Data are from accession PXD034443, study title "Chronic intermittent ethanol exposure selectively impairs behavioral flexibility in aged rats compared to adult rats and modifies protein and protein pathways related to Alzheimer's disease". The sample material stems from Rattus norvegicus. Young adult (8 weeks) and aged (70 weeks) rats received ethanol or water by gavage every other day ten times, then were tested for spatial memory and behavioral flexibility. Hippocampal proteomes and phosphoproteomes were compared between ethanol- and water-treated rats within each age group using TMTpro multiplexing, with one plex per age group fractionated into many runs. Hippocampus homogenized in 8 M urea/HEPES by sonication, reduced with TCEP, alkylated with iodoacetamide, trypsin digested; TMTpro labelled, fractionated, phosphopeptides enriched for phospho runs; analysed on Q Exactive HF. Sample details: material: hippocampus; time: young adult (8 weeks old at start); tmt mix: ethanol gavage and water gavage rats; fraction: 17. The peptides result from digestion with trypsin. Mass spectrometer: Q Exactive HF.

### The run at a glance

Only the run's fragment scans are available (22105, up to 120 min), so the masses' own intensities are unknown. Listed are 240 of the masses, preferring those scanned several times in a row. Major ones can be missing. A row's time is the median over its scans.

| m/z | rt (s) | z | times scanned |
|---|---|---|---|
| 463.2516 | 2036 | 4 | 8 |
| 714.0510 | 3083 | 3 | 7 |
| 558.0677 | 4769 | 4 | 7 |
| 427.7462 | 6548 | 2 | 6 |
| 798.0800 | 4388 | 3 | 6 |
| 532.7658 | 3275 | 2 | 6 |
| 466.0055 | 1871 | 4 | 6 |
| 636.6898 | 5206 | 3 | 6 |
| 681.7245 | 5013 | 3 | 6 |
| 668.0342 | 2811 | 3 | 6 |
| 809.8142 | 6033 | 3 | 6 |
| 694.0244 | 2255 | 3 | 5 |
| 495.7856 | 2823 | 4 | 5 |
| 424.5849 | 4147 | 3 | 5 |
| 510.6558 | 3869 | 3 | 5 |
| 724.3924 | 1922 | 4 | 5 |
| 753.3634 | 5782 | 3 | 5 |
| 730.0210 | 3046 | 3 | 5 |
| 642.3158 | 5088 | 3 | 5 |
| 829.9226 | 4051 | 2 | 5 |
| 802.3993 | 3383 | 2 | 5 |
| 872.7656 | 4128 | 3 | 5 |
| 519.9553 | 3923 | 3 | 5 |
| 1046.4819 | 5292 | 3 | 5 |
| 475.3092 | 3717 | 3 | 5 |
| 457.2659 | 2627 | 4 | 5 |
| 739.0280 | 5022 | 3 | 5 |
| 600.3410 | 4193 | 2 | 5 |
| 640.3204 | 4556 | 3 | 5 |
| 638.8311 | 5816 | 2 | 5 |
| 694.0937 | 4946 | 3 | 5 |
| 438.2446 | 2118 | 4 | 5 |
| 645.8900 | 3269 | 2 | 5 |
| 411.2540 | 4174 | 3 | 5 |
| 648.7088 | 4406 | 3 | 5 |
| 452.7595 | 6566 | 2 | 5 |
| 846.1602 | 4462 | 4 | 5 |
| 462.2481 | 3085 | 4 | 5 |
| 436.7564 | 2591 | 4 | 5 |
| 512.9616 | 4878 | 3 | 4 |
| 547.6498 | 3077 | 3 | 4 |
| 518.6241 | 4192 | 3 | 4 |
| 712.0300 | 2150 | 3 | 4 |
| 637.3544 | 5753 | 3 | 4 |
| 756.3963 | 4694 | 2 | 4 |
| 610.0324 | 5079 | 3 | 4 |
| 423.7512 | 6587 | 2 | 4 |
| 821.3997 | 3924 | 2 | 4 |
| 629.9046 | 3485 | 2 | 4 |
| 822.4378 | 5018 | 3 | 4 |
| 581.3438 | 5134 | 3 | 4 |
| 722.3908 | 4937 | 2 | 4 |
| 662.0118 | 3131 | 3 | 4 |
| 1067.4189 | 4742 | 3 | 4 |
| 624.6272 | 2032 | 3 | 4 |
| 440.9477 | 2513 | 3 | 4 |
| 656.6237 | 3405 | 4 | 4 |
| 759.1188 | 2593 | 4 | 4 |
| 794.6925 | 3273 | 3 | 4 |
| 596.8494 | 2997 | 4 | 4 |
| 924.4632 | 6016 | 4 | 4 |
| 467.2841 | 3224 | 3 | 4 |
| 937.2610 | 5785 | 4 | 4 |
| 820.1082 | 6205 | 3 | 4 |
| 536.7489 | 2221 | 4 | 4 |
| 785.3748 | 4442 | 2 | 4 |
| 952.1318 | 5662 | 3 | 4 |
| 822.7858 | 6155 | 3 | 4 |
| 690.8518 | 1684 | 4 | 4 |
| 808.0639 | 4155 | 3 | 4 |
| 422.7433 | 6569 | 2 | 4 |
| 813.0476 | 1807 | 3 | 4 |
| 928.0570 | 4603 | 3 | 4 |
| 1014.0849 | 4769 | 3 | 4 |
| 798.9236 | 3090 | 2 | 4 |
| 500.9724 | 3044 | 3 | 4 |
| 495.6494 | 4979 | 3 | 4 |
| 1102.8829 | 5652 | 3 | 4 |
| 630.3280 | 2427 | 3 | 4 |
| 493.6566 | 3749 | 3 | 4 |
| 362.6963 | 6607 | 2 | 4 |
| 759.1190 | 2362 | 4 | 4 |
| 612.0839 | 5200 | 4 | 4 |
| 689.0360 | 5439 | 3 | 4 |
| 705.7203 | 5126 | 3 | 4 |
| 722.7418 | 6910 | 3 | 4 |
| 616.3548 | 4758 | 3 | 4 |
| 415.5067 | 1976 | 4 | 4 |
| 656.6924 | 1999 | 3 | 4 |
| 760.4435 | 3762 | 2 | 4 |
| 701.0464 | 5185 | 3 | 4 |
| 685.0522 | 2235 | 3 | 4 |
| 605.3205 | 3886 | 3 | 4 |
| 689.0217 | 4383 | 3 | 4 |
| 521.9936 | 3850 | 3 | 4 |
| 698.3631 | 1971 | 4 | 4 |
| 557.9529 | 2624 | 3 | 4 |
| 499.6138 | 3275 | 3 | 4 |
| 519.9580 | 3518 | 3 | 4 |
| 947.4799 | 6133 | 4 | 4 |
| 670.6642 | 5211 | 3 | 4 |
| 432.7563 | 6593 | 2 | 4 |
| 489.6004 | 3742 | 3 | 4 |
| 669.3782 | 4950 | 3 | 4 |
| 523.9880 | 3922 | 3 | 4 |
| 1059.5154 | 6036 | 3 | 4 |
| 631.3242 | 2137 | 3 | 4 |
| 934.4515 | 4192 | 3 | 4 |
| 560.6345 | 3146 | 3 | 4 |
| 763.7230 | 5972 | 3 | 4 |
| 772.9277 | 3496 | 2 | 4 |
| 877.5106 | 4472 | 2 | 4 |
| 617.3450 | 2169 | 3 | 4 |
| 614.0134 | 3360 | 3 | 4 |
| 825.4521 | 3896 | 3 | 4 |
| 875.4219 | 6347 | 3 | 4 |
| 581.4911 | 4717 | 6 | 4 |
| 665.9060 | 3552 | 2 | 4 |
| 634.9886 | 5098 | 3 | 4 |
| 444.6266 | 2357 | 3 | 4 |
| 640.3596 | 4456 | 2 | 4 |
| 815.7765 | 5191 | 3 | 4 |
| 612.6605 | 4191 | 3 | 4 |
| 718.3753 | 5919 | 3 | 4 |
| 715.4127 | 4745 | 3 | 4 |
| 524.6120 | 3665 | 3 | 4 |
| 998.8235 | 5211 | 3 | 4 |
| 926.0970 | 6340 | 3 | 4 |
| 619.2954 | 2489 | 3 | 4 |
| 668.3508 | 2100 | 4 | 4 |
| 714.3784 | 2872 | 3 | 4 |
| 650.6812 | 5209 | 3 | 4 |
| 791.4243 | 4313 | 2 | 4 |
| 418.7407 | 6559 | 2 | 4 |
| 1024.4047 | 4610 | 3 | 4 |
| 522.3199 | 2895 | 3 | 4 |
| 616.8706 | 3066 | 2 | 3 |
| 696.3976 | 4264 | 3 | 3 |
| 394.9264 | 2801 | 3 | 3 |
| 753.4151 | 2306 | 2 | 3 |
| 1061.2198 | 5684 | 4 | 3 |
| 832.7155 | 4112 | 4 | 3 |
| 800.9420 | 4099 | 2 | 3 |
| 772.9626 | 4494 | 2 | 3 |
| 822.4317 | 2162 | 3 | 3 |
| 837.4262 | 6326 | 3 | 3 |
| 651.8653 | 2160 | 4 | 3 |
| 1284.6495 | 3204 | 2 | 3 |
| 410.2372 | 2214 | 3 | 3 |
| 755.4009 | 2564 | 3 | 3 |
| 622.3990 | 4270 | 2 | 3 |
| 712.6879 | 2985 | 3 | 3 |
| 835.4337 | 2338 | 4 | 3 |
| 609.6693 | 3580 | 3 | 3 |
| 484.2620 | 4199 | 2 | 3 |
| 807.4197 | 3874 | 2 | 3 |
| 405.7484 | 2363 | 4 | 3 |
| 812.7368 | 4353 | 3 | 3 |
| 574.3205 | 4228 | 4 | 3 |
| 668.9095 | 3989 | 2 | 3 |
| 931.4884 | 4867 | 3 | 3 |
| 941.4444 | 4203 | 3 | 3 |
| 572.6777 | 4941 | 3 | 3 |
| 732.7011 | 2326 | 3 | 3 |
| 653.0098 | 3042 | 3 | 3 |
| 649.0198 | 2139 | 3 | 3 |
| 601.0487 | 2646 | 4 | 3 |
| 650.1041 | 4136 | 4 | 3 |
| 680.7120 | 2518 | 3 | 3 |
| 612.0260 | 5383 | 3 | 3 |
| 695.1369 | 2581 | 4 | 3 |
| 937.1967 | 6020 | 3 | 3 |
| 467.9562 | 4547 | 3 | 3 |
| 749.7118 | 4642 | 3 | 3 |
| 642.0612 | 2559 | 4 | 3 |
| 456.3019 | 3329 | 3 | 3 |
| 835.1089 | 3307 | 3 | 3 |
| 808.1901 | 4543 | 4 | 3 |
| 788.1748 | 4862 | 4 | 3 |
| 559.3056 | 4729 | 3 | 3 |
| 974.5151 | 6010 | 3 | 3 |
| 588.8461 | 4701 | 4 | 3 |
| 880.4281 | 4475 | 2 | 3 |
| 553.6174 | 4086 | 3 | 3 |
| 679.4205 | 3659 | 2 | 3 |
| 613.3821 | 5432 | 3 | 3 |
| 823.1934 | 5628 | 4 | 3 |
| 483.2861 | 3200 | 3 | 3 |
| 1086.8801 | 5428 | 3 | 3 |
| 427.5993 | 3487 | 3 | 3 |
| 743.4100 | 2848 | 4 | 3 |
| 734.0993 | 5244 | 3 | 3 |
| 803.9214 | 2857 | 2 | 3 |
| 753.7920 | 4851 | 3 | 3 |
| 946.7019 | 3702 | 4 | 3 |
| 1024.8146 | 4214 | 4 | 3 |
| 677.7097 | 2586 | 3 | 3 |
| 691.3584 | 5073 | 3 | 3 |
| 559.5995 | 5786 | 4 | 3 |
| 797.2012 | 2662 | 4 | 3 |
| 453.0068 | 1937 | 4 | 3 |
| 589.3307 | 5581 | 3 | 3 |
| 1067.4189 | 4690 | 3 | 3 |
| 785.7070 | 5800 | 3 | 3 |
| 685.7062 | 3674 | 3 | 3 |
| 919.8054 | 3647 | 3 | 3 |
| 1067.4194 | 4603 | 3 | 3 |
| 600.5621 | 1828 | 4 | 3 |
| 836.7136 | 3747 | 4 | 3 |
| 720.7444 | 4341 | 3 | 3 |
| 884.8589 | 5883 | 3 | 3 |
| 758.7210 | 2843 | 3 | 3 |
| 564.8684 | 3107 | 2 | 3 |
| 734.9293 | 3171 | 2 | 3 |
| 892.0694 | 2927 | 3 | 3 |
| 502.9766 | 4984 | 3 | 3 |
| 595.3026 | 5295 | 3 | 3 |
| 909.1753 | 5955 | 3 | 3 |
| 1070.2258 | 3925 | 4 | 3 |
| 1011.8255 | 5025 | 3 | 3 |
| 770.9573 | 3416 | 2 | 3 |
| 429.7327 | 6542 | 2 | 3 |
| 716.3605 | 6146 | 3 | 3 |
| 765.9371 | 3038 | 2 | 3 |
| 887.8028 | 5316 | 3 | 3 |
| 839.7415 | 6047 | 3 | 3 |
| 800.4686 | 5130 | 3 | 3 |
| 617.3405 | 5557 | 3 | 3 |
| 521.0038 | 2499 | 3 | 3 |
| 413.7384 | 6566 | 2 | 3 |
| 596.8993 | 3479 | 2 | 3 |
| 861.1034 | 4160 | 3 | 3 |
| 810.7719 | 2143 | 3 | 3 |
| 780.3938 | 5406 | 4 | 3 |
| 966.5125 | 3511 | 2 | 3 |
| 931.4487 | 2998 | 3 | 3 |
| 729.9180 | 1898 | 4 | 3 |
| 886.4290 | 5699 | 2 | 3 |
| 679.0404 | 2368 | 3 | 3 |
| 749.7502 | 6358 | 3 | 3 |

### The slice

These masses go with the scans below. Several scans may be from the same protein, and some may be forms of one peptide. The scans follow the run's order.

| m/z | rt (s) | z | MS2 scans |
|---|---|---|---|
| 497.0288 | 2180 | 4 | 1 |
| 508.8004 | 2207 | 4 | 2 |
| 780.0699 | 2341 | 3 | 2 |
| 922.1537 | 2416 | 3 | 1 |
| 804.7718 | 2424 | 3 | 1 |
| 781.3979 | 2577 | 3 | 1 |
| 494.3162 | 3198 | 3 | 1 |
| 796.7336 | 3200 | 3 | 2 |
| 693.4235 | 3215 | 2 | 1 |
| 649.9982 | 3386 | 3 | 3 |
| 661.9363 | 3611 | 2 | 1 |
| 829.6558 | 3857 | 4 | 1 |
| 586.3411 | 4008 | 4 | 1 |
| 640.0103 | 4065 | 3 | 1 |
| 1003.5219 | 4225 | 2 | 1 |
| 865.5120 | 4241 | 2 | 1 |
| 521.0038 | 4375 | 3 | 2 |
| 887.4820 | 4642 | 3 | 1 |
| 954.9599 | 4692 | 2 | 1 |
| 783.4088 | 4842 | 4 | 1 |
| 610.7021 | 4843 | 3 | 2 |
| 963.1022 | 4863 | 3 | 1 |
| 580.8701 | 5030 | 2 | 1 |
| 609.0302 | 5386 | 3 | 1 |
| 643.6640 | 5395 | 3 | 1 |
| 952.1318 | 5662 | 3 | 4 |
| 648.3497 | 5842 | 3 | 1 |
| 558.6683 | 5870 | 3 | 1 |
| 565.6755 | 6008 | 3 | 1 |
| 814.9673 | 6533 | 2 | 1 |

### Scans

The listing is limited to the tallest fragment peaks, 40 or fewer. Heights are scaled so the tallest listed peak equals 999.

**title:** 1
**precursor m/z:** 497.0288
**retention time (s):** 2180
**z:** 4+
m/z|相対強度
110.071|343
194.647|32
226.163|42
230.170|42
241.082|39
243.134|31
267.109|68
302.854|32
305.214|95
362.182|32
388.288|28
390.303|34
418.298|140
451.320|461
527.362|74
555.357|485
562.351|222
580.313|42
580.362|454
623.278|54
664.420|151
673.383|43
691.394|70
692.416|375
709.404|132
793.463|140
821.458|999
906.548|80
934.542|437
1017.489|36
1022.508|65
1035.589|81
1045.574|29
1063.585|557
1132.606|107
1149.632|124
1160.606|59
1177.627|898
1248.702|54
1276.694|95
Candidate: (+304.21)-LHHELENVEEK(+304.21) 0.99
Ions assigned:
| m/z | ion |
|---|---|
| 821.46 | b4 |
| 1177.63 | b7 |
| 1063.59 | b6 |
| 555.36 | b2 |
| 451.32 | y1 |
| 580.36 | y2 |
| 934.54 | b5 |
| 692.42 | b3 |
| 110.07 | imm. H |
| 562.35 | y2-H2O |
| 664.42 | a3 |
| 418.30 | b1 |
| 793.46 | a4 |
| 709.40 | y3 |
| 1149.63 | a7 |
| 305.21 | tag ion |
| 1276.69 | b8 |
| 1035.59 | a6 |
| 906.55 | a5 |
| 527.36 | a2 |
| 691.39 | y3-H2O |
| 267.11 | int(HE) |
| 1160.61 | b7-NH3 |
| 1248.70 | a8 |
| 226.16 | y1++ |
| 580.31 | b7-H2O++ |
| 390.30 | a1 |
| 243.13 | int(EL) |
| 1045.57 | b6-H2O |

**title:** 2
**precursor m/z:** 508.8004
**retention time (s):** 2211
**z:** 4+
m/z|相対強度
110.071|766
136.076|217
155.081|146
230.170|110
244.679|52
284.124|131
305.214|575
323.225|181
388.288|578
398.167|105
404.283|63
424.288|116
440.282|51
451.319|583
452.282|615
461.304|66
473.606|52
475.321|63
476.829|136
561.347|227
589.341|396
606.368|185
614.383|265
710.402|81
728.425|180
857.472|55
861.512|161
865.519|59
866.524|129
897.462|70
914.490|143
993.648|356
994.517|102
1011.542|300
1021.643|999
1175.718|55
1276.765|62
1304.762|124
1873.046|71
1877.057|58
Candidate: (+304.21)-FHK(+304.21)PGENYK(+304.21) 0.99
Ions assigned:
| m/z | ion |
|---|---|
| 1021.64 | b3 |
| 110.07 | imm. H |
| 452.28 | b1 |
| 451.32 | y1 |
| 305.21 | tag ion |
| 589.34 | b2 |
| 993.65 | a3 |
| 1011.54 | y6 |
| 614.38 | y2 |
| 561.35 | a2 |
| 136.08 | imm. Y |
| 728.43 | y3 |
| 155.08 | int(PG) |
| 914.49 | y5 |
| 284.12 | int(PGE) |
| 1304.76 | b6 |
| 424.29 | a1 |
| 398.17 | int(PGEN) |
| 994.52 | y6-NH3 |
| 897.46 | y5-NH3 |
| 1276.77 | a6 |
| 857.47 | y4 |
| 1175.72 | b5 |
| 473.61 | b7+++ |

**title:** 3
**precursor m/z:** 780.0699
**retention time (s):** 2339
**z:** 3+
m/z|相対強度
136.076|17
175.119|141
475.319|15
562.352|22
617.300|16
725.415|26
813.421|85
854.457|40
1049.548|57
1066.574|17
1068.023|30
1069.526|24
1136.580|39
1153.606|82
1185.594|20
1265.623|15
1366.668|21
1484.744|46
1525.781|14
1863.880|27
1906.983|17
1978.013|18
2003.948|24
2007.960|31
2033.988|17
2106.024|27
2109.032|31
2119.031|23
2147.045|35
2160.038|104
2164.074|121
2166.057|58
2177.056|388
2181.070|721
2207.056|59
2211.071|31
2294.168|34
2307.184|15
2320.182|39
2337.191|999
Candidate: (+304.21)-GLSYETTESPRPVGQAADR 0.99
Ions assigned:
| m/z | ion |
|---|---|
| 175.12 | y1 |
| 2164.07 | b18 |
| 813.42 | y8 |
| 1153.61 | y11 |
| 1049.55 | y10-NH3 |
| 1484.74 | y14 |
| 854.46 | b5 |
| 1136.58 | y11-NH3 |
| 2147.05 | b18-NH3 |
| 1863.88 | y17 |
| 725.42 | b4 |
| 562.35 | b3 |
| 1366.67 | y13-NH3 |
| 1185.59 | b8 |
| 1978.01 | b16 |
| 136.08 | imm. Y |
| 1906.98 | b15 |
| 1066.57 | y10 |
| 617.30 | y6 |
| 1265.62 | y12-NH3 |
| 475.32 | b2 |
| 1525.78 | b11 |

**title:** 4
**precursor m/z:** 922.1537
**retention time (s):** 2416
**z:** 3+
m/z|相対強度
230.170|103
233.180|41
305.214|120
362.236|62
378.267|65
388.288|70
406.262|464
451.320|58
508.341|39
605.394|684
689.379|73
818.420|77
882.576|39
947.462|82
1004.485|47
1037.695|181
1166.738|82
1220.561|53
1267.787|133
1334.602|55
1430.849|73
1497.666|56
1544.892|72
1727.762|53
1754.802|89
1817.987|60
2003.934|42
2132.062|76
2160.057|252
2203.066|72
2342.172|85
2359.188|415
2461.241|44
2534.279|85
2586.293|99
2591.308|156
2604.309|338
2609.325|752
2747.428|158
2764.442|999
Candidate: (+304.21)-TPGEEEGSENYTEK(+304.21)PGK(+304.21) 0.99
Ions assigned:
| m/z | ion |
|---|---|
| 2764.44 | prec |
| 605.39 | y3 |
| 406.26 | b1 |
| 2359.19 | y16 |
| 2160.06 | b14 |
| 1037.70 | y4 |
| 1267.79 | y6 |
| 305.21 | tag ion |
| 2342.17 | y16-NH3 |
| 1166.74 | y5 |
| 947.46 | b6 |
| 818.42 | b5 |
| 2132.06 | a14 |
| 689.38 | b4 |
| 1430.85 | y7 |
| 1544.89 | y8 |
| 378.27 | a1 |
| 1817.99 | y11 |
| 451.32 | y1 |
| 1497.67 | b11 |
| 1334.60 | b10 |
| 1727.76 | b13 |
| 1220.56 | b9 |
| 1004.49 | b7 |
| 508.34 | y2 |

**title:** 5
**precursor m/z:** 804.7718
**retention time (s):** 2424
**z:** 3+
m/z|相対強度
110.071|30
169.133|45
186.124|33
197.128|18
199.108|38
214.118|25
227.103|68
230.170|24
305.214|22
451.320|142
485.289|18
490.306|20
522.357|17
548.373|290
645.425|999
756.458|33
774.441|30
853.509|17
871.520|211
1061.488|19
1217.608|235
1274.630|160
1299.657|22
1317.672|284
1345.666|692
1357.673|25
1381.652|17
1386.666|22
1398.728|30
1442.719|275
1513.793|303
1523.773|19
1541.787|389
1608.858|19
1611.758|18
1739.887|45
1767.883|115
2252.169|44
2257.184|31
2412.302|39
Candidate: (+304.21)-SRPEPSSGDGAPVPEPPK(+304.21) 0.98
Ions assigned:
| m/z | ion |
|---|---|
| 645.43 | y3 |
| 1345.67 | b11 |
| 1541.79 | b13 |
| 1513.79 | a13 |
| 548.37 | y2 |
| 1317.67 | a11 |
| 1442.72 | b12 |
| 1217.61 | b9 |
| 871.52 | y5 |
| 1274.63 | b10 |
| 451.32 | y1 |
| 1767.88 | b15 |
| 227.10 | int(PE) |
| 169.13 | int(PV-CO) |
| 1739.89 | a15 |
| 2412.30 | prec |
| 199.11 | int(PE-CO) |
| 756.46 | y4-H2O |
| 774.44 | b4 |
| 305.21 | tag ion |
| 1523.77 | b13-H2O |
| 197.13 | int(PV) |
| 853.51 | y5-H2O |

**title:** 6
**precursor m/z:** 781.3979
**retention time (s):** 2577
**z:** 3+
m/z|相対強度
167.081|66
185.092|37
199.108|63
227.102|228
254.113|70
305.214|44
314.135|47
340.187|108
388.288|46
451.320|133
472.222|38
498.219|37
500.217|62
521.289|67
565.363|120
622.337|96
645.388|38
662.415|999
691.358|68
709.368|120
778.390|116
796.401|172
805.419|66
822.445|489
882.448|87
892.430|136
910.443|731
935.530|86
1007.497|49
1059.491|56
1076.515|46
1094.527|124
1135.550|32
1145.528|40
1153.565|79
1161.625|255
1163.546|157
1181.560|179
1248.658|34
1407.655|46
Candidate: (+304.21)-SETSSNPSSPEIC(+57.02)PNK(+304.21) 0.99
Ions assigned:
| m/z | ion |
|---|---|
| 662.42 | y3 |
| 910.44 | b6 |
| 822.45 | y4 |
| 1161.63 | y7 |
| 227.10 | int(PE) |
| 1181.56 | b9 |
| 796.40 | b5 |
| 1163.55 | b9-H2O |
| 892.43 | b6-H2O |
| 451.32 | y1 |
| 1094.53 | b8 |
| 709.37 | b4 |
| 565.36 | y2 |
| 778.39 | b5-H2O |
| 340.19 | int(PEI) |
| 622.34 | b3 |
| 882.45 | a6 |
| 935.53 | y5 |
| 1153.57 | a9 |
| 691.36 | b4-H2O |
| 521.29 | b2 |
| 167.08 | int(PS-H2O) |
| 805.42 | y4-NH3 |
| 199.11 | int(PE-CO) |
| 500.22 | int(PEIC(+57.02)) |
| 1007.50 | b7 |
| 314.14 | int(SPE) |
| 1407.66 | b11 |
| 1076.52 | b8-H2O |
| 305.21 | tag ion |
| 645.39 | y3-NH3 |
| 498.22 | int(PSSPE) |
| 185.09 | int(PS) |
| 1248.66 | y8 |

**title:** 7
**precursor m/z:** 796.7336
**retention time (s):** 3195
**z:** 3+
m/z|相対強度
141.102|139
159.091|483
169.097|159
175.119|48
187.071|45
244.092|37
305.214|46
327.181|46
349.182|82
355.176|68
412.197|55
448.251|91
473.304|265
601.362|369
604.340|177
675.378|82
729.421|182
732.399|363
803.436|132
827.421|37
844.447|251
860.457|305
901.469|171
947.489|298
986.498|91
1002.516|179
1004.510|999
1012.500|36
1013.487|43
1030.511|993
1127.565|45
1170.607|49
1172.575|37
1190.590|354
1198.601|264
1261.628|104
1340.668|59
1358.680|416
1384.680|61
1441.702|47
Candidate: (+304.21)-PAQQDGEPAWGSGAGAGVVSSR 0.99
Ions assigned:
| m/z | ion |
|---|---|
| 1004.51 | y12 |
| 1030.51 | b7 |
| 159.09 | imm. W |
| 1358.68 | y15 |
| 601.36 | b3 |
| 732.40 | y8 |
| 1190.59 | y13 |
| 860.46 | y10 |
| 947.49 | y11 |
| 473.30 | b2 |
| 1198.60 | b9 |
| 844.45 | b5 |
| 729.42 | b4 |
| 1002.52 | a7 |
| 604.34 | y6 |
| 901.47 | b6 |
| 169.10 | int(PA) |
| 141.10 | int(PA-CO) |
| 803.44 | y9 |
| 1261.63 | y14 |
| 448.25 | y4 |
| 986.50 | y12-H2O |
| 349.18 | y3 |
| 675.38 | y7 |
| 355.18 | int(PAW) |
| 1384.68 | b10 |
| 1340.67 | y15-H2O |
| 412.20 | int(PAWG) |
| 1170.61 | a9 |
| 175.12 | y1 |
| 1441.70 | b11 |
| 305.21 | tag ion |
| 187.07 | int(GE) |
| 1127.57 | b8 |
| 1013.49 | b7-NH3 |
| 827.42 | b5-NH3 |
| 1172.58 | y13-H2O |
| 244.09 | int(QD) |
| 1012.50 | b7-H2O |

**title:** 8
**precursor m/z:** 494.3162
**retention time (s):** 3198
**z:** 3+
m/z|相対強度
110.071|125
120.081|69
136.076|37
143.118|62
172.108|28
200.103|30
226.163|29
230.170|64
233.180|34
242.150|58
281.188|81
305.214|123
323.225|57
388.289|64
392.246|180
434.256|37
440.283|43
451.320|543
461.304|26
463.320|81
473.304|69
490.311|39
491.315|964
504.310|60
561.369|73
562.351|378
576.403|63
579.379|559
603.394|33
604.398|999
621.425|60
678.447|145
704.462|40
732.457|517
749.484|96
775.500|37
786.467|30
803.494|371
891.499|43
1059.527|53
Candidate: (+304.21)-SVIQAVQK(+304.21) 0.60; or (+304.21)-SVLQAVQK(+304.21) 0.40
Ions assigned (top candidate):
| m/z | ion |
|---|---|
| 604.40 | b3 |
| 491.32 | b2 |
| 579.38 | y2 |
| 451.32 | y1 |
| 732.46 | b4 |
| 562.35 | y2-NH3 |
| 803.49 | b5 |
| 392.25 | b1 |
| 678.45 | y3 |
| 305.21 | tag ion |
| 749.48 | y4 |
| 463.32 | a2 |
| 561.37 | y2-H2O |
| 473.30 | b2-H2O |
| 576.40 | a3 |
| 242.15 | int(IQ) |
| 704.46 | a4 |
| 775.50 | a5 |
| 786.47 | b5-NH3 |
| 200.10 | int(QA) |
| 226.16 | y1++ |
| 172.11 | int(QA-CO) |

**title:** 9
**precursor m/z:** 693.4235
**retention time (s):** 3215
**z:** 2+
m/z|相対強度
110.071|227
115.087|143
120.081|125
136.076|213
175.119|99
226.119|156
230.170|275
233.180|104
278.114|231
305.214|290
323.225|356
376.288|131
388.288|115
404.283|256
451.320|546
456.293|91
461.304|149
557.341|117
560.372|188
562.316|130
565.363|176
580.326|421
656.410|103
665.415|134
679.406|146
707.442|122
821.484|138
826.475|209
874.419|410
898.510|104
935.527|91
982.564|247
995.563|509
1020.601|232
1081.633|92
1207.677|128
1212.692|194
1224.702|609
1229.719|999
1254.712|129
Candidate: (+304.21)-VGVFNNK(+304.21) 0.99
Ions assigned:
| m/z | ion |
|---|---|
| 451.32 | y1 |
| 305.21 | tag ion |
| 404.28 | b1 |
| 982.56 | y6 |
| 826.48 | y4 |
| 560.37 | b3 |
| 565.36 | y2 |
| 461.30 | b2 |
| 679.41 | y3 |
| 821.48 | b5 |
| 376.29 | a1 |
| 120.08 | imm. F |
| 707.44 | b4 |
| 935.53 | b6 |

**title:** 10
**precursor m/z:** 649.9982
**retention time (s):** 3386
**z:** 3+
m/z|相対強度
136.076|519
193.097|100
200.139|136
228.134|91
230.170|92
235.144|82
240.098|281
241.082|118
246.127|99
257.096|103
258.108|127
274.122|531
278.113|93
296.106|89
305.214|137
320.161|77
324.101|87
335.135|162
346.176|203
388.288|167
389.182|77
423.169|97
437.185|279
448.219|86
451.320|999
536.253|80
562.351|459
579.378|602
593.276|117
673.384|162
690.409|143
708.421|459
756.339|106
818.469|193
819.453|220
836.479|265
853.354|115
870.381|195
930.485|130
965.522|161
Candidate: LC(+57.02)YVGYNIEQEQK(+304.21) 0.99
Ions assigned:
| m/z | ion |
|---|---|
| 451.32 | y1 |
| 579.38 | y2 |
| 274.12 | b2 |
| 136.08 | imm. Y |
| 562.35 | y2-NH3 |
| 708.42 | y3 |
| 240.10 | int(EQ-H2O) |
| 437.19 | b3 |
| 836.48 | y4 |
| 819.45 | y4-NH3 |
| 870.38 | b7 |
| 818.47 | y4-H2O |
| 335.14 | int(GYN) |
| 965.52 | y5 |
| 690.41 | y3-H2O |
| 305.21 | tag ion |
| 200.14 | int(NI-CO) |
| 258.11 | int(EQ) |
| 593.28 | b5 |
| 853.35 | b7-NH3 |
| 756.34 | b6 |
| 246.13 | a2 |
| 423.17 | int(C(+57.02)YV) |
| 278.11 | int(YN) |
| 228.13 | int(NI) |
| 296.11 | int(C(+57.02)Y-CO) |
| 324.10 | int(C(+57.02)Y) |
| 448.22 | int(GYNI) |
| 536.25 | b4 |
| 320.16 | int(YVG) |

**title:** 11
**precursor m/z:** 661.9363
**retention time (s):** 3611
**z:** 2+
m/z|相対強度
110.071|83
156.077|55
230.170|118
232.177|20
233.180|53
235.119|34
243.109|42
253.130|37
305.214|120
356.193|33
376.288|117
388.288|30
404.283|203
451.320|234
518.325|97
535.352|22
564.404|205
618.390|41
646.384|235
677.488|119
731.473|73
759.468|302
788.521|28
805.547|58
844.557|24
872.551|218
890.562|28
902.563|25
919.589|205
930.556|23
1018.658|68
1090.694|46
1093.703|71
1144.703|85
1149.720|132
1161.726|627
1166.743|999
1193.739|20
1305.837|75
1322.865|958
Candidate: unassigned

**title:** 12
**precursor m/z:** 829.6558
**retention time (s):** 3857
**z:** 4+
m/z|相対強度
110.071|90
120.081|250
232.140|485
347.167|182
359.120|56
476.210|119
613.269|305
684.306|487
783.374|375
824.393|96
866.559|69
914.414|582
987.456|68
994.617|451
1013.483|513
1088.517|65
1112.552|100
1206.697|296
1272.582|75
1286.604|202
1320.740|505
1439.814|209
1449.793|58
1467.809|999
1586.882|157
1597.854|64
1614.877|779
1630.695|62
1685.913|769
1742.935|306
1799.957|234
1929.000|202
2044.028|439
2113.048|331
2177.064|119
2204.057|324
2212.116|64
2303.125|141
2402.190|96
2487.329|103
Candidate: (+304.21)-EK(+304.21)QPDNFFAGGEDC(+57.02)VVMVAHEN(+0.98)GR 0.99
Ions assigned:
| m/z | ion |
|---|---|
| 1467.81 | b7 |
| 1614.88 | b8 |
| 1685.91 | b9 |
| 914.41 | y8 |
| 1013.48 | y9 |
| 1320.74 | b6 |
| 684.31 | y6 |
| 232.14 | y2 |
| 994.62 | b3 |
| 2044.03 | b13 |
| 783.37 | y7 |
| 2204.06 | b14 |
| 1742.94 | b10 |
| 613.27 | y5 |
| 1206.70 | b5 |
| 120.08 | imm. F |
| 1799.96 | b11 |
| 1439.81 | a7 |
| 1929.00 | b12 |
| 347.17 | y3 |
| 1586.88 | a8 |
| 2303.13 | b15 |
| 476.21 | y4 |
| 1112.55 | y10 |
| 2402.19 | b16 |
| 110.07 | imm. H |
| 1272.58 | y11 |
| 866.56 | b2 |
| 1597.85 | b8-NH3 |
| 1630.70 | y15 |
| 1449.79 | b7-H2O |
| 359.12 | int(GGED) |

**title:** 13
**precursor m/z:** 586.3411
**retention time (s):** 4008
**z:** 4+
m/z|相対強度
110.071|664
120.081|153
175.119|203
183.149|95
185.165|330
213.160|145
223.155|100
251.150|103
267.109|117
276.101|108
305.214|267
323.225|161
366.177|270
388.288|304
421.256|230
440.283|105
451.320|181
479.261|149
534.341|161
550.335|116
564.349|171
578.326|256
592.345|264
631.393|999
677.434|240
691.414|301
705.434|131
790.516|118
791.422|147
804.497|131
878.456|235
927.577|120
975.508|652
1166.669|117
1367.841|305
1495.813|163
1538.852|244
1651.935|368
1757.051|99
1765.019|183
Candidate: IVVEHIIMK(+304.21)PSC(+57.02)PLFVR 0.99
Ions assigned:
| m/z | ion |
|---|---|
| 631.39 | y5 |
| 110.07 | imm. H |
| 975.51 | y8 |
| 1651.94 | y11 |
| 185.17 | a2 |
| 1367.84 | b9 |
| 691.41 | b6 |
| 366.18 | int(VEH) |
| 305.21 | tag ion |
| 578.33 | b5 |
| 1538.85 | y10 |
| 677.43 | int(IMK(+304.21)) |
| 878.46 | y7 |
| 421.26 | y3 |
| 175.12 | y1 |
| 1765.02 | y12 |
| 564.35 | int(MK(+304.21)) |
| 534.34 | y4 |
| 120.08 | imm. F |
| 479.26 | int(VEHI) |
| 791.42 | y6 |
| 213.16 | b2 |
| 804.50 | b7 |
| 790.52 | int(IIMK(+304.21)) |
| 267.11 | int(EH) |
| 550.34 | a5 |
| 251.15 | int(HI) |
| 223.16 | int(HI-CO) |

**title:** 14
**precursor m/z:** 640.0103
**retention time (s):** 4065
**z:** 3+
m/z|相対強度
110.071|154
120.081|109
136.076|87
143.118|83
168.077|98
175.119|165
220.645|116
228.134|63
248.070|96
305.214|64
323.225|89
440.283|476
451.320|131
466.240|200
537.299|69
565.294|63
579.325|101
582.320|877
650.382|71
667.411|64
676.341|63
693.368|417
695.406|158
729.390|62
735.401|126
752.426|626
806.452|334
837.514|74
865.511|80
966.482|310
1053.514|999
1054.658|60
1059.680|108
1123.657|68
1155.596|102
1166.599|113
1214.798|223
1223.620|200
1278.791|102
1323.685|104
Candidate: (+304.21)-YNLGISC(+57.02)INLGAYR 0.99
Ions assigned:
| m/z | ion |
|---|---|
| 1053.51 | y9 |
| 582.32 | b2 |
| 752.43 | b4 |
| 440.28 | a1 |
| 693.37 | y6 |
| 806.45 | y7 |
| 966.48 | y8 |
| 466.24 | y4 |
| 1223.62 | y11 |
| 175.12 | y1 |
| 695.41 | b3 |
| 735.40 | b4-NH3 |
| 1166.60 | y10 |
| 579.33 | y5 |
| 248.07 | int(SC(+57.02)) |
| 136.08 | imm. Y |
| 865.51 | b5 |
| 837.51 | a5 |
| 667.41 | a3 |
| 305.21 | tag ion |
| 565.29 | b2-NH3 |
| 676.34 | y6-NH3 |
| 228.13 | int(NL) |

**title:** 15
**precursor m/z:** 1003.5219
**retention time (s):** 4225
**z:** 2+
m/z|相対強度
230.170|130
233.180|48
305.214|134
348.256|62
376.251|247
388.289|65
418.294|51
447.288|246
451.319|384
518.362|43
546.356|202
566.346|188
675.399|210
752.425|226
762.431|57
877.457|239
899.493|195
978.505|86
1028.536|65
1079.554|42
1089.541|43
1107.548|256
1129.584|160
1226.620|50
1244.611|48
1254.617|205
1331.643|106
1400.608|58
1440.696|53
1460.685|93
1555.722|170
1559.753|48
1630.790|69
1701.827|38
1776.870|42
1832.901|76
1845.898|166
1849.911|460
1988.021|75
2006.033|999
Candidate: (+304.21)-AAVESDTEFWDK(+304.21) 0.99
Ions assigned:
| m/z | ion |
|---|---|
| 2006.03 | prec |
| 451.32 | y1 |
| 1107.55 | b8 |
| 376.25 | b1 |
| 447.29 | b2 |
| 877.46 | b6 |
| 752.43 | y3 |
| 675.40 | b4 |
| 1254.62 | b9 |
| 546.36 | b3 |
| 899.49 | y4 |
| 566.35 | y2 |
| 1555.72 | b11 |
| 1129.58 | y6 |
| 305.21 | tag ion |
| 1331.64 | y8 |
| 1460.69 | y9 |
| 978.51 | b7 |
| 1630.79 | y11 |
| 1028.54 | y5 |
| 348.26 | a1 |
| 762.43 | b5 |
| 1440.70 | b10 |
| 1226.62 | a9 |
| 1244.61 | y7 |
| 1559.75 | y10 |
| 1089.54 | b8-H2O |
| 518.36 | a3 |
| 1079.55 | a8 |

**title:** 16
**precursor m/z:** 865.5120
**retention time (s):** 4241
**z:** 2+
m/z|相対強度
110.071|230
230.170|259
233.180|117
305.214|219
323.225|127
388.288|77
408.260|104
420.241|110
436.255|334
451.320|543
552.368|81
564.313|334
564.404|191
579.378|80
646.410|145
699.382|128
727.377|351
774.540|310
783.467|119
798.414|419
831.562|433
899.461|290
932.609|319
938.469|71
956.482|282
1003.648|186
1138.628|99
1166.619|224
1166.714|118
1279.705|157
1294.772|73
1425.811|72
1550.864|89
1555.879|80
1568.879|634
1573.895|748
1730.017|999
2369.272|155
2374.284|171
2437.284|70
Candidate: (+304.21)-MQYATGPLLK(+304.21) 0.99
Ions assigned:
| m/z | ion |
|---|---|
| 1730.02 | prec |
| 451.32 | y1 |
| 831.56 | y5 |
| 798.41 | b4 |
| 727.38 | b3 |
| 436.26 | b1 |
| 564.31 | b2 |
| 932.61 | y6 |
| 774.54 | y4 |
| 899.46 | b5 |
| 956.48 | b6 |
| 1166.62 | b8 |
| 305.21 | tag ion |
| 564.40 | y2 |
| 1003.65 | y7 |
| 1279.71 | b9 |
| 699.38 | a3 |
| 1166.71 | y8 |
| 408.26 | a1 |
| 1138.63 | a8 |
| 1294.77 | y9 |
| 938.47 | b6-H2O |

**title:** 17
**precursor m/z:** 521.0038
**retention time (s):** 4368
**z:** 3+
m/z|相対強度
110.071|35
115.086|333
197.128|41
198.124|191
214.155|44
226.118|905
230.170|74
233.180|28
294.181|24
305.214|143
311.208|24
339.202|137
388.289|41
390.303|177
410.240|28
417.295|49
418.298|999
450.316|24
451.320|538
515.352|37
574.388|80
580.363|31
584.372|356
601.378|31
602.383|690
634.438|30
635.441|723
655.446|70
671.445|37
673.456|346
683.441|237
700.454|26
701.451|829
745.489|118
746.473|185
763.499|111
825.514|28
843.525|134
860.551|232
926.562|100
Candidate: (+304.21)-LPSVPQIAK(+304.21) 0.99
Ions assigned:
| m/z | ion |
|---|---|
| 418.30 | b1 |
| 226.12 | int(PQ) |
| 701.45 | b4 |
| 635.44 | y3 |
| 602.38 | b3 |
| 451.32 | y1 |
| 584.37 | b3-H2O |
| 673.46 | a4 |
| 683.44 | b4-H2O |
| 860.55 | y5 |
| 198.12 | int(PQ-CO) |
| 746.47 | y4-NH3 |
| 390.30 | a1 |
| 305.21 | tag ion |
| 339.20 | int(PQI) |
| 843.53 | y5-NH3 |
| 745.49 | y4-H2O |
| 763.50 | y4 |
| 926.56 | b6 |
| 574.39 | a3 |
| 197.13 | int(VP) |
| 515.35 | b2 |
| 410.24 | int(PQIA) |

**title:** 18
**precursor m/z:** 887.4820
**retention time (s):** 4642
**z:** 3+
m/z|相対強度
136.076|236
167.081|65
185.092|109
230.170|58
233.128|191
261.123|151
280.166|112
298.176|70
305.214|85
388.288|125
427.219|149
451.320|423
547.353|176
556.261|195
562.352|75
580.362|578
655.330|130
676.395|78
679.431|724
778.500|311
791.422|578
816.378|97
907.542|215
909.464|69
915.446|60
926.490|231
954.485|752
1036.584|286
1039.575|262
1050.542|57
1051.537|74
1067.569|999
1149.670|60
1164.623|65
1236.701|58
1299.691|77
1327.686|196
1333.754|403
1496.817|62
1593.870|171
Candidate: NK(+304.21)EDYIPYPSIEEVVEK(+304.21) 0.99
Ions assigned:
| m/z | ion |
|---|---|
| 1067.57 | b6 |
| 954.49 | b5 |
| 679.43 | y3 |
| 580.36 | y2 |
| 791.42 | b4 |
| 451.32 | y1 |
| 1333.75 | y9 |
| 778.50 | y4 |
| 1036.58 | y6 |
| 1039.58 | a6 |
| 136.08 | imm. Y |
| 926.49 | a5 |
| 907.54 | y5 |
| 1327.69 | b8 |
| 556.26 | int(PSIEE) |
| 233.13 | int(PY-CO) |
| 547.35 | b2 |
| 1593.87 | y11 |
| 261.12 | int(PY) |
| 427.22 | int(PSIE) |
| 655.33 | int(PSIEEV) |
| 280.17 | int(PSI-H2O) |
| 185.09 | int(PS) |
| 305.21 | tag ion |
| 676.40 | b3 |
| 1299.69 | a8 |
| 562.35 | y2-H2O |
| 1051.54 | b6-NH3 M+1 |
| 298.18 | int(PSI) |
| 167.08 | int(PS-H2O) |
| 1164.62 | b7 |
| 1496.82 | y10 |
| 1149.67 | y7 |
| 1236.70 | y8 |
| 1050.54 | b6-NH3 |

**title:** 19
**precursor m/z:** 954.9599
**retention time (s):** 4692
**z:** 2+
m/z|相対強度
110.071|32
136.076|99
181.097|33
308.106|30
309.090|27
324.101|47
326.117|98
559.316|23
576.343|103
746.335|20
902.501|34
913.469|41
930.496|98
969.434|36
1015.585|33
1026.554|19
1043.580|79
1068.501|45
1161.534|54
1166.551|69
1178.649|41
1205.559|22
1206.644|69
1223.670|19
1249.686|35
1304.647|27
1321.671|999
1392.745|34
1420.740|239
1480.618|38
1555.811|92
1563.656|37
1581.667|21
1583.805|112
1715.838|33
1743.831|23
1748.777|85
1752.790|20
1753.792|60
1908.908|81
Candidate: (+304.21)-RDPQELYDVYC(+57.02)F 0.99
Ions assigned:
| m/z | ion |
|---|---|
| 1321.67 | b8 |
| 1420.74 | b9 |
| 1583.81 | b10 |
| 576.34 | b2 |
| 136.08 | imm. Y |
| 930.50 | b5 |
| 326.12 | y2 |
| 1555.81 | a10 |
| 1908.91 | prec |
| 1043.58 | b6 |
| 1206.64 | b7 |
| 324.10 | int(YC(+57.02)) |
| 913.47 | b5-NH3 |
| 1178.65 | a7 |
| 1392.75 | a9 |
| 902.50 | a5 |
| 1715.84 | a11 |
| 1015.59 | a6 |
| 308.11 | y2-H2O |
| 1304.65 | b8-NH3 |
| 559.32 | b2-NH3 |
| 1743.83 | b11 |
| 746.34 | int(PQELYD) |
| 1026.55 | b6-NH3 |

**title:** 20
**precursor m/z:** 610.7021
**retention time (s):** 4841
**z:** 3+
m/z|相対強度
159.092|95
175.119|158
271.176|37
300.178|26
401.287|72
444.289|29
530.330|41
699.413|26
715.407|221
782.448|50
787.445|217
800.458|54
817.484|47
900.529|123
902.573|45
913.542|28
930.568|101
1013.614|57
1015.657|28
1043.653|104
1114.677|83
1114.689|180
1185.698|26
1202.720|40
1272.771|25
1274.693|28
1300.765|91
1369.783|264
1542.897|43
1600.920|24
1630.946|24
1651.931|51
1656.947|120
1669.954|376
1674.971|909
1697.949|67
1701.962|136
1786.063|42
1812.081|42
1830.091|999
Candidate: (+304.21)-RPSATLIAWELLR 0.99
Ions assigned:
| m/z | ion |
|---|---|
| 1830.09 | prec |
| 1369.78 | y12 |
| 715.41 | b10++ |
| 787.45 | y6 |
| 1114.69 | b8 |
| 175.12 | y1 |
| 900.53 | y7 |
| 1043.65 | b7 |
| 930.57 | b6 |
| 159.09 | imm. W |
| 1300.77 | b9 |
| 401.29 | y3 |
| 1013.61 | y8 |
| 800.46 | b5-NH3 |
| 817.48 | b5 |
| 902.57 | a6 |
| 1542.90 | b11 |
| 530.33 | y4 |
| 271.18 | y2-NH3 |
| 913.54 | b6-NH3 |
| 1015.66 | a7 |
| 1185.70 | y10 |
| 699.41 | b4-NH3 |
| 1272.77 | a9 |

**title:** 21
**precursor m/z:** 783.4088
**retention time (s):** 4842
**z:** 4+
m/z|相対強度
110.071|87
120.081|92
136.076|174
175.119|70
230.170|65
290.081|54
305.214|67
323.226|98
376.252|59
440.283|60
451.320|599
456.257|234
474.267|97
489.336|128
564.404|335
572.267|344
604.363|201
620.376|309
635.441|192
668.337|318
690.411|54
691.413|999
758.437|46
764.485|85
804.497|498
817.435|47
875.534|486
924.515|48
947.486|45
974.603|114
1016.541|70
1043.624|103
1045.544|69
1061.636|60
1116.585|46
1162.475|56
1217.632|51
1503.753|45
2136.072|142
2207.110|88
Candidate: (+304.21)-ALMALAVSYTNTSHQQDAC(+57.02)EALK(+304.21) 0.99
Ions assigned:
| m/z | ion |
|---|---|
| 691.41 | b4 |
| 451.32 | y1 |
| 804.50 | b5 |
| 875.53 | b6 |
| 564.40 | y2 |
| 620.38 | b3 |
| 635.44 | y3 |
| 136.08 | imm. Y |
| 2136.07 | b17 |
| 489.34 | b2 |
| 974.60 | b7 |
| 1043.62 | b8-H2O |
| 2207.11 | b18 |
| 110.07 | imm. H |
| 764.49 | y4 |
| 305.21 | tag ion |
| 1061.64 | b8 |
| 376.25 | b1 |
| 290.08 | int(C(+57.02)E) |
| 924.52 | y5 |
| 1503.75 | y10 |

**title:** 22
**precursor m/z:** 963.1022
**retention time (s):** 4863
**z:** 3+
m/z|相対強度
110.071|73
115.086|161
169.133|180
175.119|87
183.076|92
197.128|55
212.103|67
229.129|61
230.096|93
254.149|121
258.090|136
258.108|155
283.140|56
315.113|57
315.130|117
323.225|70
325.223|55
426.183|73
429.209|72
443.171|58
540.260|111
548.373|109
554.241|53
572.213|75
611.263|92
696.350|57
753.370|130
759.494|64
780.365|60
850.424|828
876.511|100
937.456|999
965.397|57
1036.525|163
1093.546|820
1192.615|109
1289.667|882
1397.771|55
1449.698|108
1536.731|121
Candidate: (+42.01)-SAGGPC(+57.02)PAGAGSGPGGASC(+57.02)PVGVSPGGVSMFR 0.90
Ions assigned:
| m/z | ion |
|---|---|
| 937.46 | y9 |
| 1289.67 | y13 |
| 850.42 | y8 |
| 1093.55 | y11 |
| 169.13 | int(PV-CO) |
| 1036.53 | y10 |
| 258.11 | b3 |
| 258.09 | int(PC(+57.02)) |
| 753.37 | y7 |
| 254.15 | int(PVG) |
| 1536.73 | y15 |
| 315.13 | b4 |
| 540.26 | y4 |
| 1192.62 | y12 |
| 1449.70 | y14 |
| 230.10 | int(PC(+57.02)-CO) |
| 183.08 | b2-H2O |
| 175.12 | y1 |
| 572.21 | b6 |
| 426.18 | int(PC(+57.02)PA) |
| 212.10 | int(GGP) |
| 696.35 | y6 |
| 315.11 | int(GPC(+57.02)) |
| 283.14 | int(AGGP) |
| 197.13 | int(PV) |
| 554.24 | int(PC(+57.02)PAGA) |

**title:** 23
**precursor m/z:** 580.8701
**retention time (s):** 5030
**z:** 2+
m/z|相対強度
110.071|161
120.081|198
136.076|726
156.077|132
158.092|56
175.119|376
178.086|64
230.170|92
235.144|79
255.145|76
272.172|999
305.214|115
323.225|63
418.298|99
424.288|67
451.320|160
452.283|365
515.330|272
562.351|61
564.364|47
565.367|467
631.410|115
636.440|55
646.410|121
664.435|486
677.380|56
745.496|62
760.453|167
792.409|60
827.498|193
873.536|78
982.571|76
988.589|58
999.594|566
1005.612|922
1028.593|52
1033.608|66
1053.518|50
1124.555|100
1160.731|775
Candidate: (+304.21)-LLDNLLR 0.90
Ions assigned:
| m/z | ion |
|---|---|
| 1160.73 | prec |
| 175.12 | y1 |
| 515.33 | y4 |
| 760.45 | b4 |
| 646.41 | b3 |
| 305.21 | tag ion |
| 418.30 | b1 |
| 873.54 | b5 |
| 158.09 | y1-NH3 |

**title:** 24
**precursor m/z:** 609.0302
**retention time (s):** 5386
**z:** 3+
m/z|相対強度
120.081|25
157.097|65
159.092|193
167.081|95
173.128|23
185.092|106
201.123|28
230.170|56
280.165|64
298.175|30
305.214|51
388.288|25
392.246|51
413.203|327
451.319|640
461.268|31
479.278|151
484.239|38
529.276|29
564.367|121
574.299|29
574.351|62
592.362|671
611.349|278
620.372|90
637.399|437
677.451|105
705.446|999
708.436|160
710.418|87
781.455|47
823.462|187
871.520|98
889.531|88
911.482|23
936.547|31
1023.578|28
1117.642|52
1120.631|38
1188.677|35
Candidate: (+304.21)-SSLLPSLDAWK(+304.21) 0.99
Ions assigned:
| m/z | ion |
|---|---|
| 705.45 | b4 |
| 592.36 | b3 |
| 451.32 | y1 |
| 637.40 | y2 |
| 413.20 | int(PSLD) |
| 159.09 | imm. W |
| 823.46 | y4 |
| 708.44 | y3 |
| 479.28 | b2 |
| 564.37 | a3 |
| 185.09 | int(PS) |
| 677.45 | a4 |
| 871.52 | b6-H2O |
| 167.08 | int(PS-H2O) |
| 620.37 | y2-NH3 |
| 889.53 | b6 |
| 157.10 | int(PS-CO) |
| 280.17 | int(LPS-H2O) |
| 574.35 | b3-H2O |
| 1117.64 | b8 |
| 305.21 | tag ion |
| 392.25 | b1 |
| 1120.63 | y7 |
| 484.24 | int(PSLDA) |
| 1188.68 | b9 |
| 936.55 | y5 |
| 461.27 | b2-H2O |
| 298.18 | int(LPS) |
| 1023.58 | y6 |
| 201.12 | int(SL) |
| 173.13 | int(SL-CO) |

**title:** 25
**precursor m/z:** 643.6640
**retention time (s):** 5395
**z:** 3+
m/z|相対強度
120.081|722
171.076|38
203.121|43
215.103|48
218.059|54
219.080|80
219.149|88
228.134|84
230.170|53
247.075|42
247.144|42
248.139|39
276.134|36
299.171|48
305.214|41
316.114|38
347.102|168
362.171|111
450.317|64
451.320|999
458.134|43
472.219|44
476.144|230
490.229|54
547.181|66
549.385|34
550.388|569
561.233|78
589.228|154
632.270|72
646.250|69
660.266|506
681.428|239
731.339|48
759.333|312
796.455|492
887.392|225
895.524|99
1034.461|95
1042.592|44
Candidate: C(+57.02)GEEIAVQFVDMVK(+304.21) 0.99
Ions assigned:
| m/z | ion |
|---|---|
| 451.32 | y1 |
| 120.08 | imm. F |
| 550.39 | y2 |
| 660.27 | b6 |
| 796.46 | y4 |
| 759.33 | b7 |
| 681.43 | y3 |
| 476.14 | b4 |
| 887.39 | b8 |
| 347.10 | b3 |
| 589.23 | b5 |
| 362.17 | int(FVD) |
| 895.52 | y5 |
| 1034.46 | b9 |
| 219.15 | int(FV-CO) |
| 228.13 | int(VQ) |
| 219.08 | int(DM-CO) |
| 561.23 | a5 |
| 632.27 | a6 |
| 490.23 | int(QFVD) |
| 218.06 | b2 |
| 215.10 | int(VD) |
| 299.17 | int(AVQ) |
| 731.34 | a7 |
| 1042.59 | y6 |
| 458.13 | b4-H2O |
| 247.14 | int(FV) |
| 247.08 | int(DM) |
| 305.21 | tag ion |
| 248.14 | int(QF-CO) |
| 316.11 | int(GEE) |
| 276.13 | int(QF) |

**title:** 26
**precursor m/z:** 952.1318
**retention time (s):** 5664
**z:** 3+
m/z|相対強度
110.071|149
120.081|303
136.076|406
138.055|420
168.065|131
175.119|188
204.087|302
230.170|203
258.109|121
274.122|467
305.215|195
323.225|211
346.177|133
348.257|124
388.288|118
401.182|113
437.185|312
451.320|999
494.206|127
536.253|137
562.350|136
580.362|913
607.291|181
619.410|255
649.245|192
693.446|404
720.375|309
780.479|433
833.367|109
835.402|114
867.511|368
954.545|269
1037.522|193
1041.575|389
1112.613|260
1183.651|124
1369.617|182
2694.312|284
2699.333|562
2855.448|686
Candidate: not identified

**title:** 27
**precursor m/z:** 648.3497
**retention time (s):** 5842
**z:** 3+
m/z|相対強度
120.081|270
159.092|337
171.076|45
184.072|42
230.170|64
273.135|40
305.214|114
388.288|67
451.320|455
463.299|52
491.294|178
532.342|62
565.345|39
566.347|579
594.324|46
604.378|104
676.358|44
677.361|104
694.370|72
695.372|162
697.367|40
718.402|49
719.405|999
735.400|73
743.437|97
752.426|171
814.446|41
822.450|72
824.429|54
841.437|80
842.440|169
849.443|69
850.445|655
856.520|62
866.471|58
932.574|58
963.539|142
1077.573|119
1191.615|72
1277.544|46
Candidate: (+304.21)-WLDMLNNWDK(+304.21) 0.99
Ions assigned:
| m/z | ion |
|---|---|
| 719.41 | b3 |
| 850.45 | b4 |
| 566.35 | y2 |
| 451.32 | y1 |
| 159.09 | imm. W |
| 491.29 | b1 |
| 752.43 | y3 |
| 1077.57 | b6 |
| 305.21 | tag ion |
| 604.38 | b2 |
| 735.40 | y3-NH3 |
| 822.45 | a4 |
| 1191.62 | b7 |
| 849.44 | y4-NH3 |
| 866.47 | y4 |
| 463.30 | a1 |

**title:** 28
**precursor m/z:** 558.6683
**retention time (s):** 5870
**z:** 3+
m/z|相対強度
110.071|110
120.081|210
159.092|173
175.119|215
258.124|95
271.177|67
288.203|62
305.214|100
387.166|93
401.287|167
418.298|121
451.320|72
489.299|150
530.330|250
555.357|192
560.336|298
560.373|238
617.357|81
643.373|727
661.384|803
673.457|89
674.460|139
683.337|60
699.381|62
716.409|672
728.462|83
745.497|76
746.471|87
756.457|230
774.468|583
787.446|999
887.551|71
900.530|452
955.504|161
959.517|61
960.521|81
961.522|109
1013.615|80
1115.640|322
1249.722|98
Against scan 20, this peptide measures about 156.10 Da lighter. The peaks in common include that scan's y1, y3, y4, y6, y7 and y8. Moved by the same mass: scan 20's b5 to 661.38 (b4 here), b6 to 774.47 (b5 here), b7 to 887.55 (b6 here).
Candidate: (+304.21)-PSATLIAWELLR 0.99
Ions assigned:
| m/z | ion |
|---|---|
| 787.45 | y6 |
| 661.38 | b4 |
| 643.37 | b4-H2O |
| 716.41 | y5 |
| 774.47 | b5 |
| 900.53 | y7 |
| 560.34 | b3 |
| 530.33 | y4 |
| 756.46 | b5-H2O |
| 175.12 | y1 |
| 159.09 | imm. W |
| 401.29 | y3 |
| 489.30 | b2 |
| 305.21 | tag ion |
| 258.12 | int(AW) |
| 387.17 | int(AWE) |
| 746.47 | a5 |
| 1013.62 | y8 |
| 887.55 | b6 |
| 271.18 | y2-NH3 |
| 699.38 | y5-NH3 |
| 288.20 | y2 |

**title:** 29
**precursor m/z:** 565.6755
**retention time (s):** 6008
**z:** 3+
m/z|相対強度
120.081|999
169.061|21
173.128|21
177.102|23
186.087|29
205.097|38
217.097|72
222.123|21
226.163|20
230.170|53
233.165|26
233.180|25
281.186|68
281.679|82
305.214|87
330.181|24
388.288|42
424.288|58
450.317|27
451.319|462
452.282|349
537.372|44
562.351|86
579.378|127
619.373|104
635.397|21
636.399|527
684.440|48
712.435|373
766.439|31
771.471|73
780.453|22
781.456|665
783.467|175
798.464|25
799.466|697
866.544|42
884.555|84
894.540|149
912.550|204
Candidate: (+304.21)-FLFSLFGQK(+304.21) 0.99
Ions assigned:
| m/z | ion |
|---|---|
| 120.08 | imm. F |
| 799.47 | b4 |
| 781.46 | b4-H2O |
| 636.40 | y3 |
| 451.32 | y1 |
| 712.44 | b3 |
| 452.28 | b1 |
| 912.55 | b5 |
| 783.47 | y4 |
| 894.54 | b5-H2O |
| 579.38 | y2 |
| 619.37 | y3-NH3 |
| 305.21 | tag ion |
| 562.35 | y2-NH3 |
| 884.56 | a5 |
| 281.68 | y2-NH3++ |
| 771.47 | a4 |
| 424.29 | a1 |
| 684.44 | a3 |
| 537.37 | a2 |
| 205.10 | int(FG) |
| 766.44 | y4-NH3 |
| 186.09 | int(GQ) |
| 177.10 | int(FG-CO) |
| 226.16 | y1++ |

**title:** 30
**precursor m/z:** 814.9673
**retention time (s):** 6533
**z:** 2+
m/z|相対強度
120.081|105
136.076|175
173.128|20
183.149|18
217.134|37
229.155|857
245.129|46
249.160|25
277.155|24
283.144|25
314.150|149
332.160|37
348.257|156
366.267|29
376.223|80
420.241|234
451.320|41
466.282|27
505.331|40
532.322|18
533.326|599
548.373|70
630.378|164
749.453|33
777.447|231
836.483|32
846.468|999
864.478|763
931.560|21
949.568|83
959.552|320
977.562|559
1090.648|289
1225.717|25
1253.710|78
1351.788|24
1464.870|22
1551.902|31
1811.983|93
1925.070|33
Candidate: (+304.21)-DIPFSIIYFPL 0.99
Ions assigned:
| m/z | ion |
|---|---|
| 846.47 | b5-H2O |
| 229.16 | y2 |
| 864.48 | b5 |
| 533.33 | b2 |
| 977.56 | b6 |
| 959.55 | b6-H2O |
| 1090.65 | b7 |
| 420.24 | b1 |
| 777.45 | b4 |
| 136.08 | imm. Y |
| 630.38 | b3 |
| 314.15 | int(PFS-H2O) |
| 120.08 | imm. F |
| 949.57 | a6 |
| 376.22 | y3 |
| 1253.71 | b8 |
| 245.13 | int(PF) |
| 505.33 | a2 |
| 332.16 | int(PFS) |
| 217.13 | int(PF-CO) |
| 749.45 | a4 |
| 836.48 | a5 |
| 249.16 | int(IY-CO) |
| 1225.72 | a8 |
| 277.16 | int(IY) |

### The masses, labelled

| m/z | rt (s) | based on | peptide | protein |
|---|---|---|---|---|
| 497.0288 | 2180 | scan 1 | (+304.21)-LHHELENVEEK(+304.21) | Mtcl3 |
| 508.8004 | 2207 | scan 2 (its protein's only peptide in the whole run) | (+304.21)-FHK(+304.21)PGENYK(+304.21) | Qars1 (rests on one peptide) |
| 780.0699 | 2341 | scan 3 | (+304.21)-GLSYETTESPRPVGQAADR | Rtn1 |
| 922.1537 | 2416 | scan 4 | (+304.21)-TPGEEEGSENYTEK(+304.21)PGK(+304.21) | Clmn |
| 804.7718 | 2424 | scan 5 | (+304.21)-SRPEPSSGDGAPVPEPPK(+304.21) | Rtn1 |
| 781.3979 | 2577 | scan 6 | (+304.21)-SETSSNPSSPEIC(+57.02)PNK(+304.21) | Rap1gap2 |
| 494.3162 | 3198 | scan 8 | (+304.21)-SVIQAVQK(+304.21) (I or L uncertain) | Rtn1 (or a close relative) |
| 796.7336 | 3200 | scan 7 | (+304.21)-PAQQDGEPAWGSGAGAGVVSSR | Rtn1 |
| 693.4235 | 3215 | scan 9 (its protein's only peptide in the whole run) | (+304.21)-VGVFNNK(+304.21) | Cntn4 (rests on one peptide) |
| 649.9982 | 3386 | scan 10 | LC(+57.02)YVGYNIEQEQK(+304.21) | Actr2 |
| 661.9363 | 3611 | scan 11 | unknown | - |
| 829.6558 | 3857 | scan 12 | (+304.21)-EK(+304.21)QPDNFFAGGEDC(+57.02)VVMVAHEN(+0.98)GR | Ncan |
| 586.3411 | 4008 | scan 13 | IVVEHIIMK(+304.21)PSC(+57.02)PLFVR | Tmem33 |
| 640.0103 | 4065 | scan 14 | (+304.21)-YNLGISC(+57.02)INLGAYR | Pex5l |
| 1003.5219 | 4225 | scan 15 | (+304.21)-AAVESDTEFWDK(+304.21) | Pex5l |
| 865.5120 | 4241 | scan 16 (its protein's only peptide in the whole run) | (+304.21)-MQYATGPLLK(+304.21) | Selenot (rests on one peptide) |
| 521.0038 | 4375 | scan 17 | (+304.21)-LPSVPQIAK(+304.21) | Rap1gap2 |
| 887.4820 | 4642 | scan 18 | NK(+304.21)EDYIPYPSIEEVVEK(+304.21) | Rap1gap2 |
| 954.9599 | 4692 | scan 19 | (+304.21)-RDPQELYDVYC(+57.02)F | Ncan |
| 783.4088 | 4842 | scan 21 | (+304.21)-ALMALAVSYTNTSHQQDAC(+57.02)EALK(+304.21) | Pex5l |
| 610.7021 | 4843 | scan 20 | (+304.21)-RPSATLIAWELLR | Slc25a18 |
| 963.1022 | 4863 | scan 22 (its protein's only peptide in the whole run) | (+42.01)-SAGGPC(+57.02)PAGAGSGPGGASC(+57.02)PVGVSPGGVSMFR | Gopc (rests on one peptide) |
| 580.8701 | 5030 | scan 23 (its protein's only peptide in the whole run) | (+304.21)-LLDNLLR | Fmn1 (rests on one peptide) |
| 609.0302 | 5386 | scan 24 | (+304.21)-SSLLPSLDAWK(+304.21) | Phgdh |
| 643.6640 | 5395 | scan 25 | C(+57.02)GEEIAVQFVDMVK(+304.21) | Phgdh |
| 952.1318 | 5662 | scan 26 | unknown | - |
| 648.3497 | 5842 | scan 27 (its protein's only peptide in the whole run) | (+304.21)-WLDMLNNWDK(+304.21) | Tbc1d10a (rests on one peptide) |
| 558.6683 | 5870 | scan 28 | (+304.21)-PSATLIAWELLR | Slc25a18 |
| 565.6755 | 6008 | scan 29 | (+304.21)-FLFSLFGQK(+304.21) | Aimp2 |
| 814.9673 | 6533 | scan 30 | (+304.21)-DIPFSIIYFPL | Slc25a18 |

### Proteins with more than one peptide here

- Scans 3, 5, 7 and 8: 4 peptides of Reticulon-1 (Rtn1, Q64548). These scans cover residues 38-59, 363-381, 531-548 and 644-651 of its 777 residues. 1 of the peptides could also come from a close relative.
- Scans 6, 17 and 18: 3 peptides of RAP1 GTPase activating protein 2 (Rap1gap2, A0A8I6AMZ1). These scans cover residues 158-174, 294-302 and 682-697 of its 808 residues.
- Scans 12 and 19: 2 peptides of Neurocan core protein (Ncan, P55067). These scans cover residues 242-253 and 1112-1135 of its 1257 residues.
- Scans 14, 15 and 21: 3 peptides of PEX5-related protein (Pex5l, Q925N3). These scans cover residues 247-258, 372-394 and 522-535 of its 602 residues.
- Scans 20, 28 and 30: 3 peptides of Mitochondrial glutamate carrier 2 (Slc25a18, Q505J6). These scans cover residues 168-180 and 198-208 of its 320 residues.
- Scans 24 and 25: 2 peptides of D-3-phosphoglycerate dehydrogenase (Phgdh, O08651). These scans cover residues 295-308 and 512-522 of its 533 residues.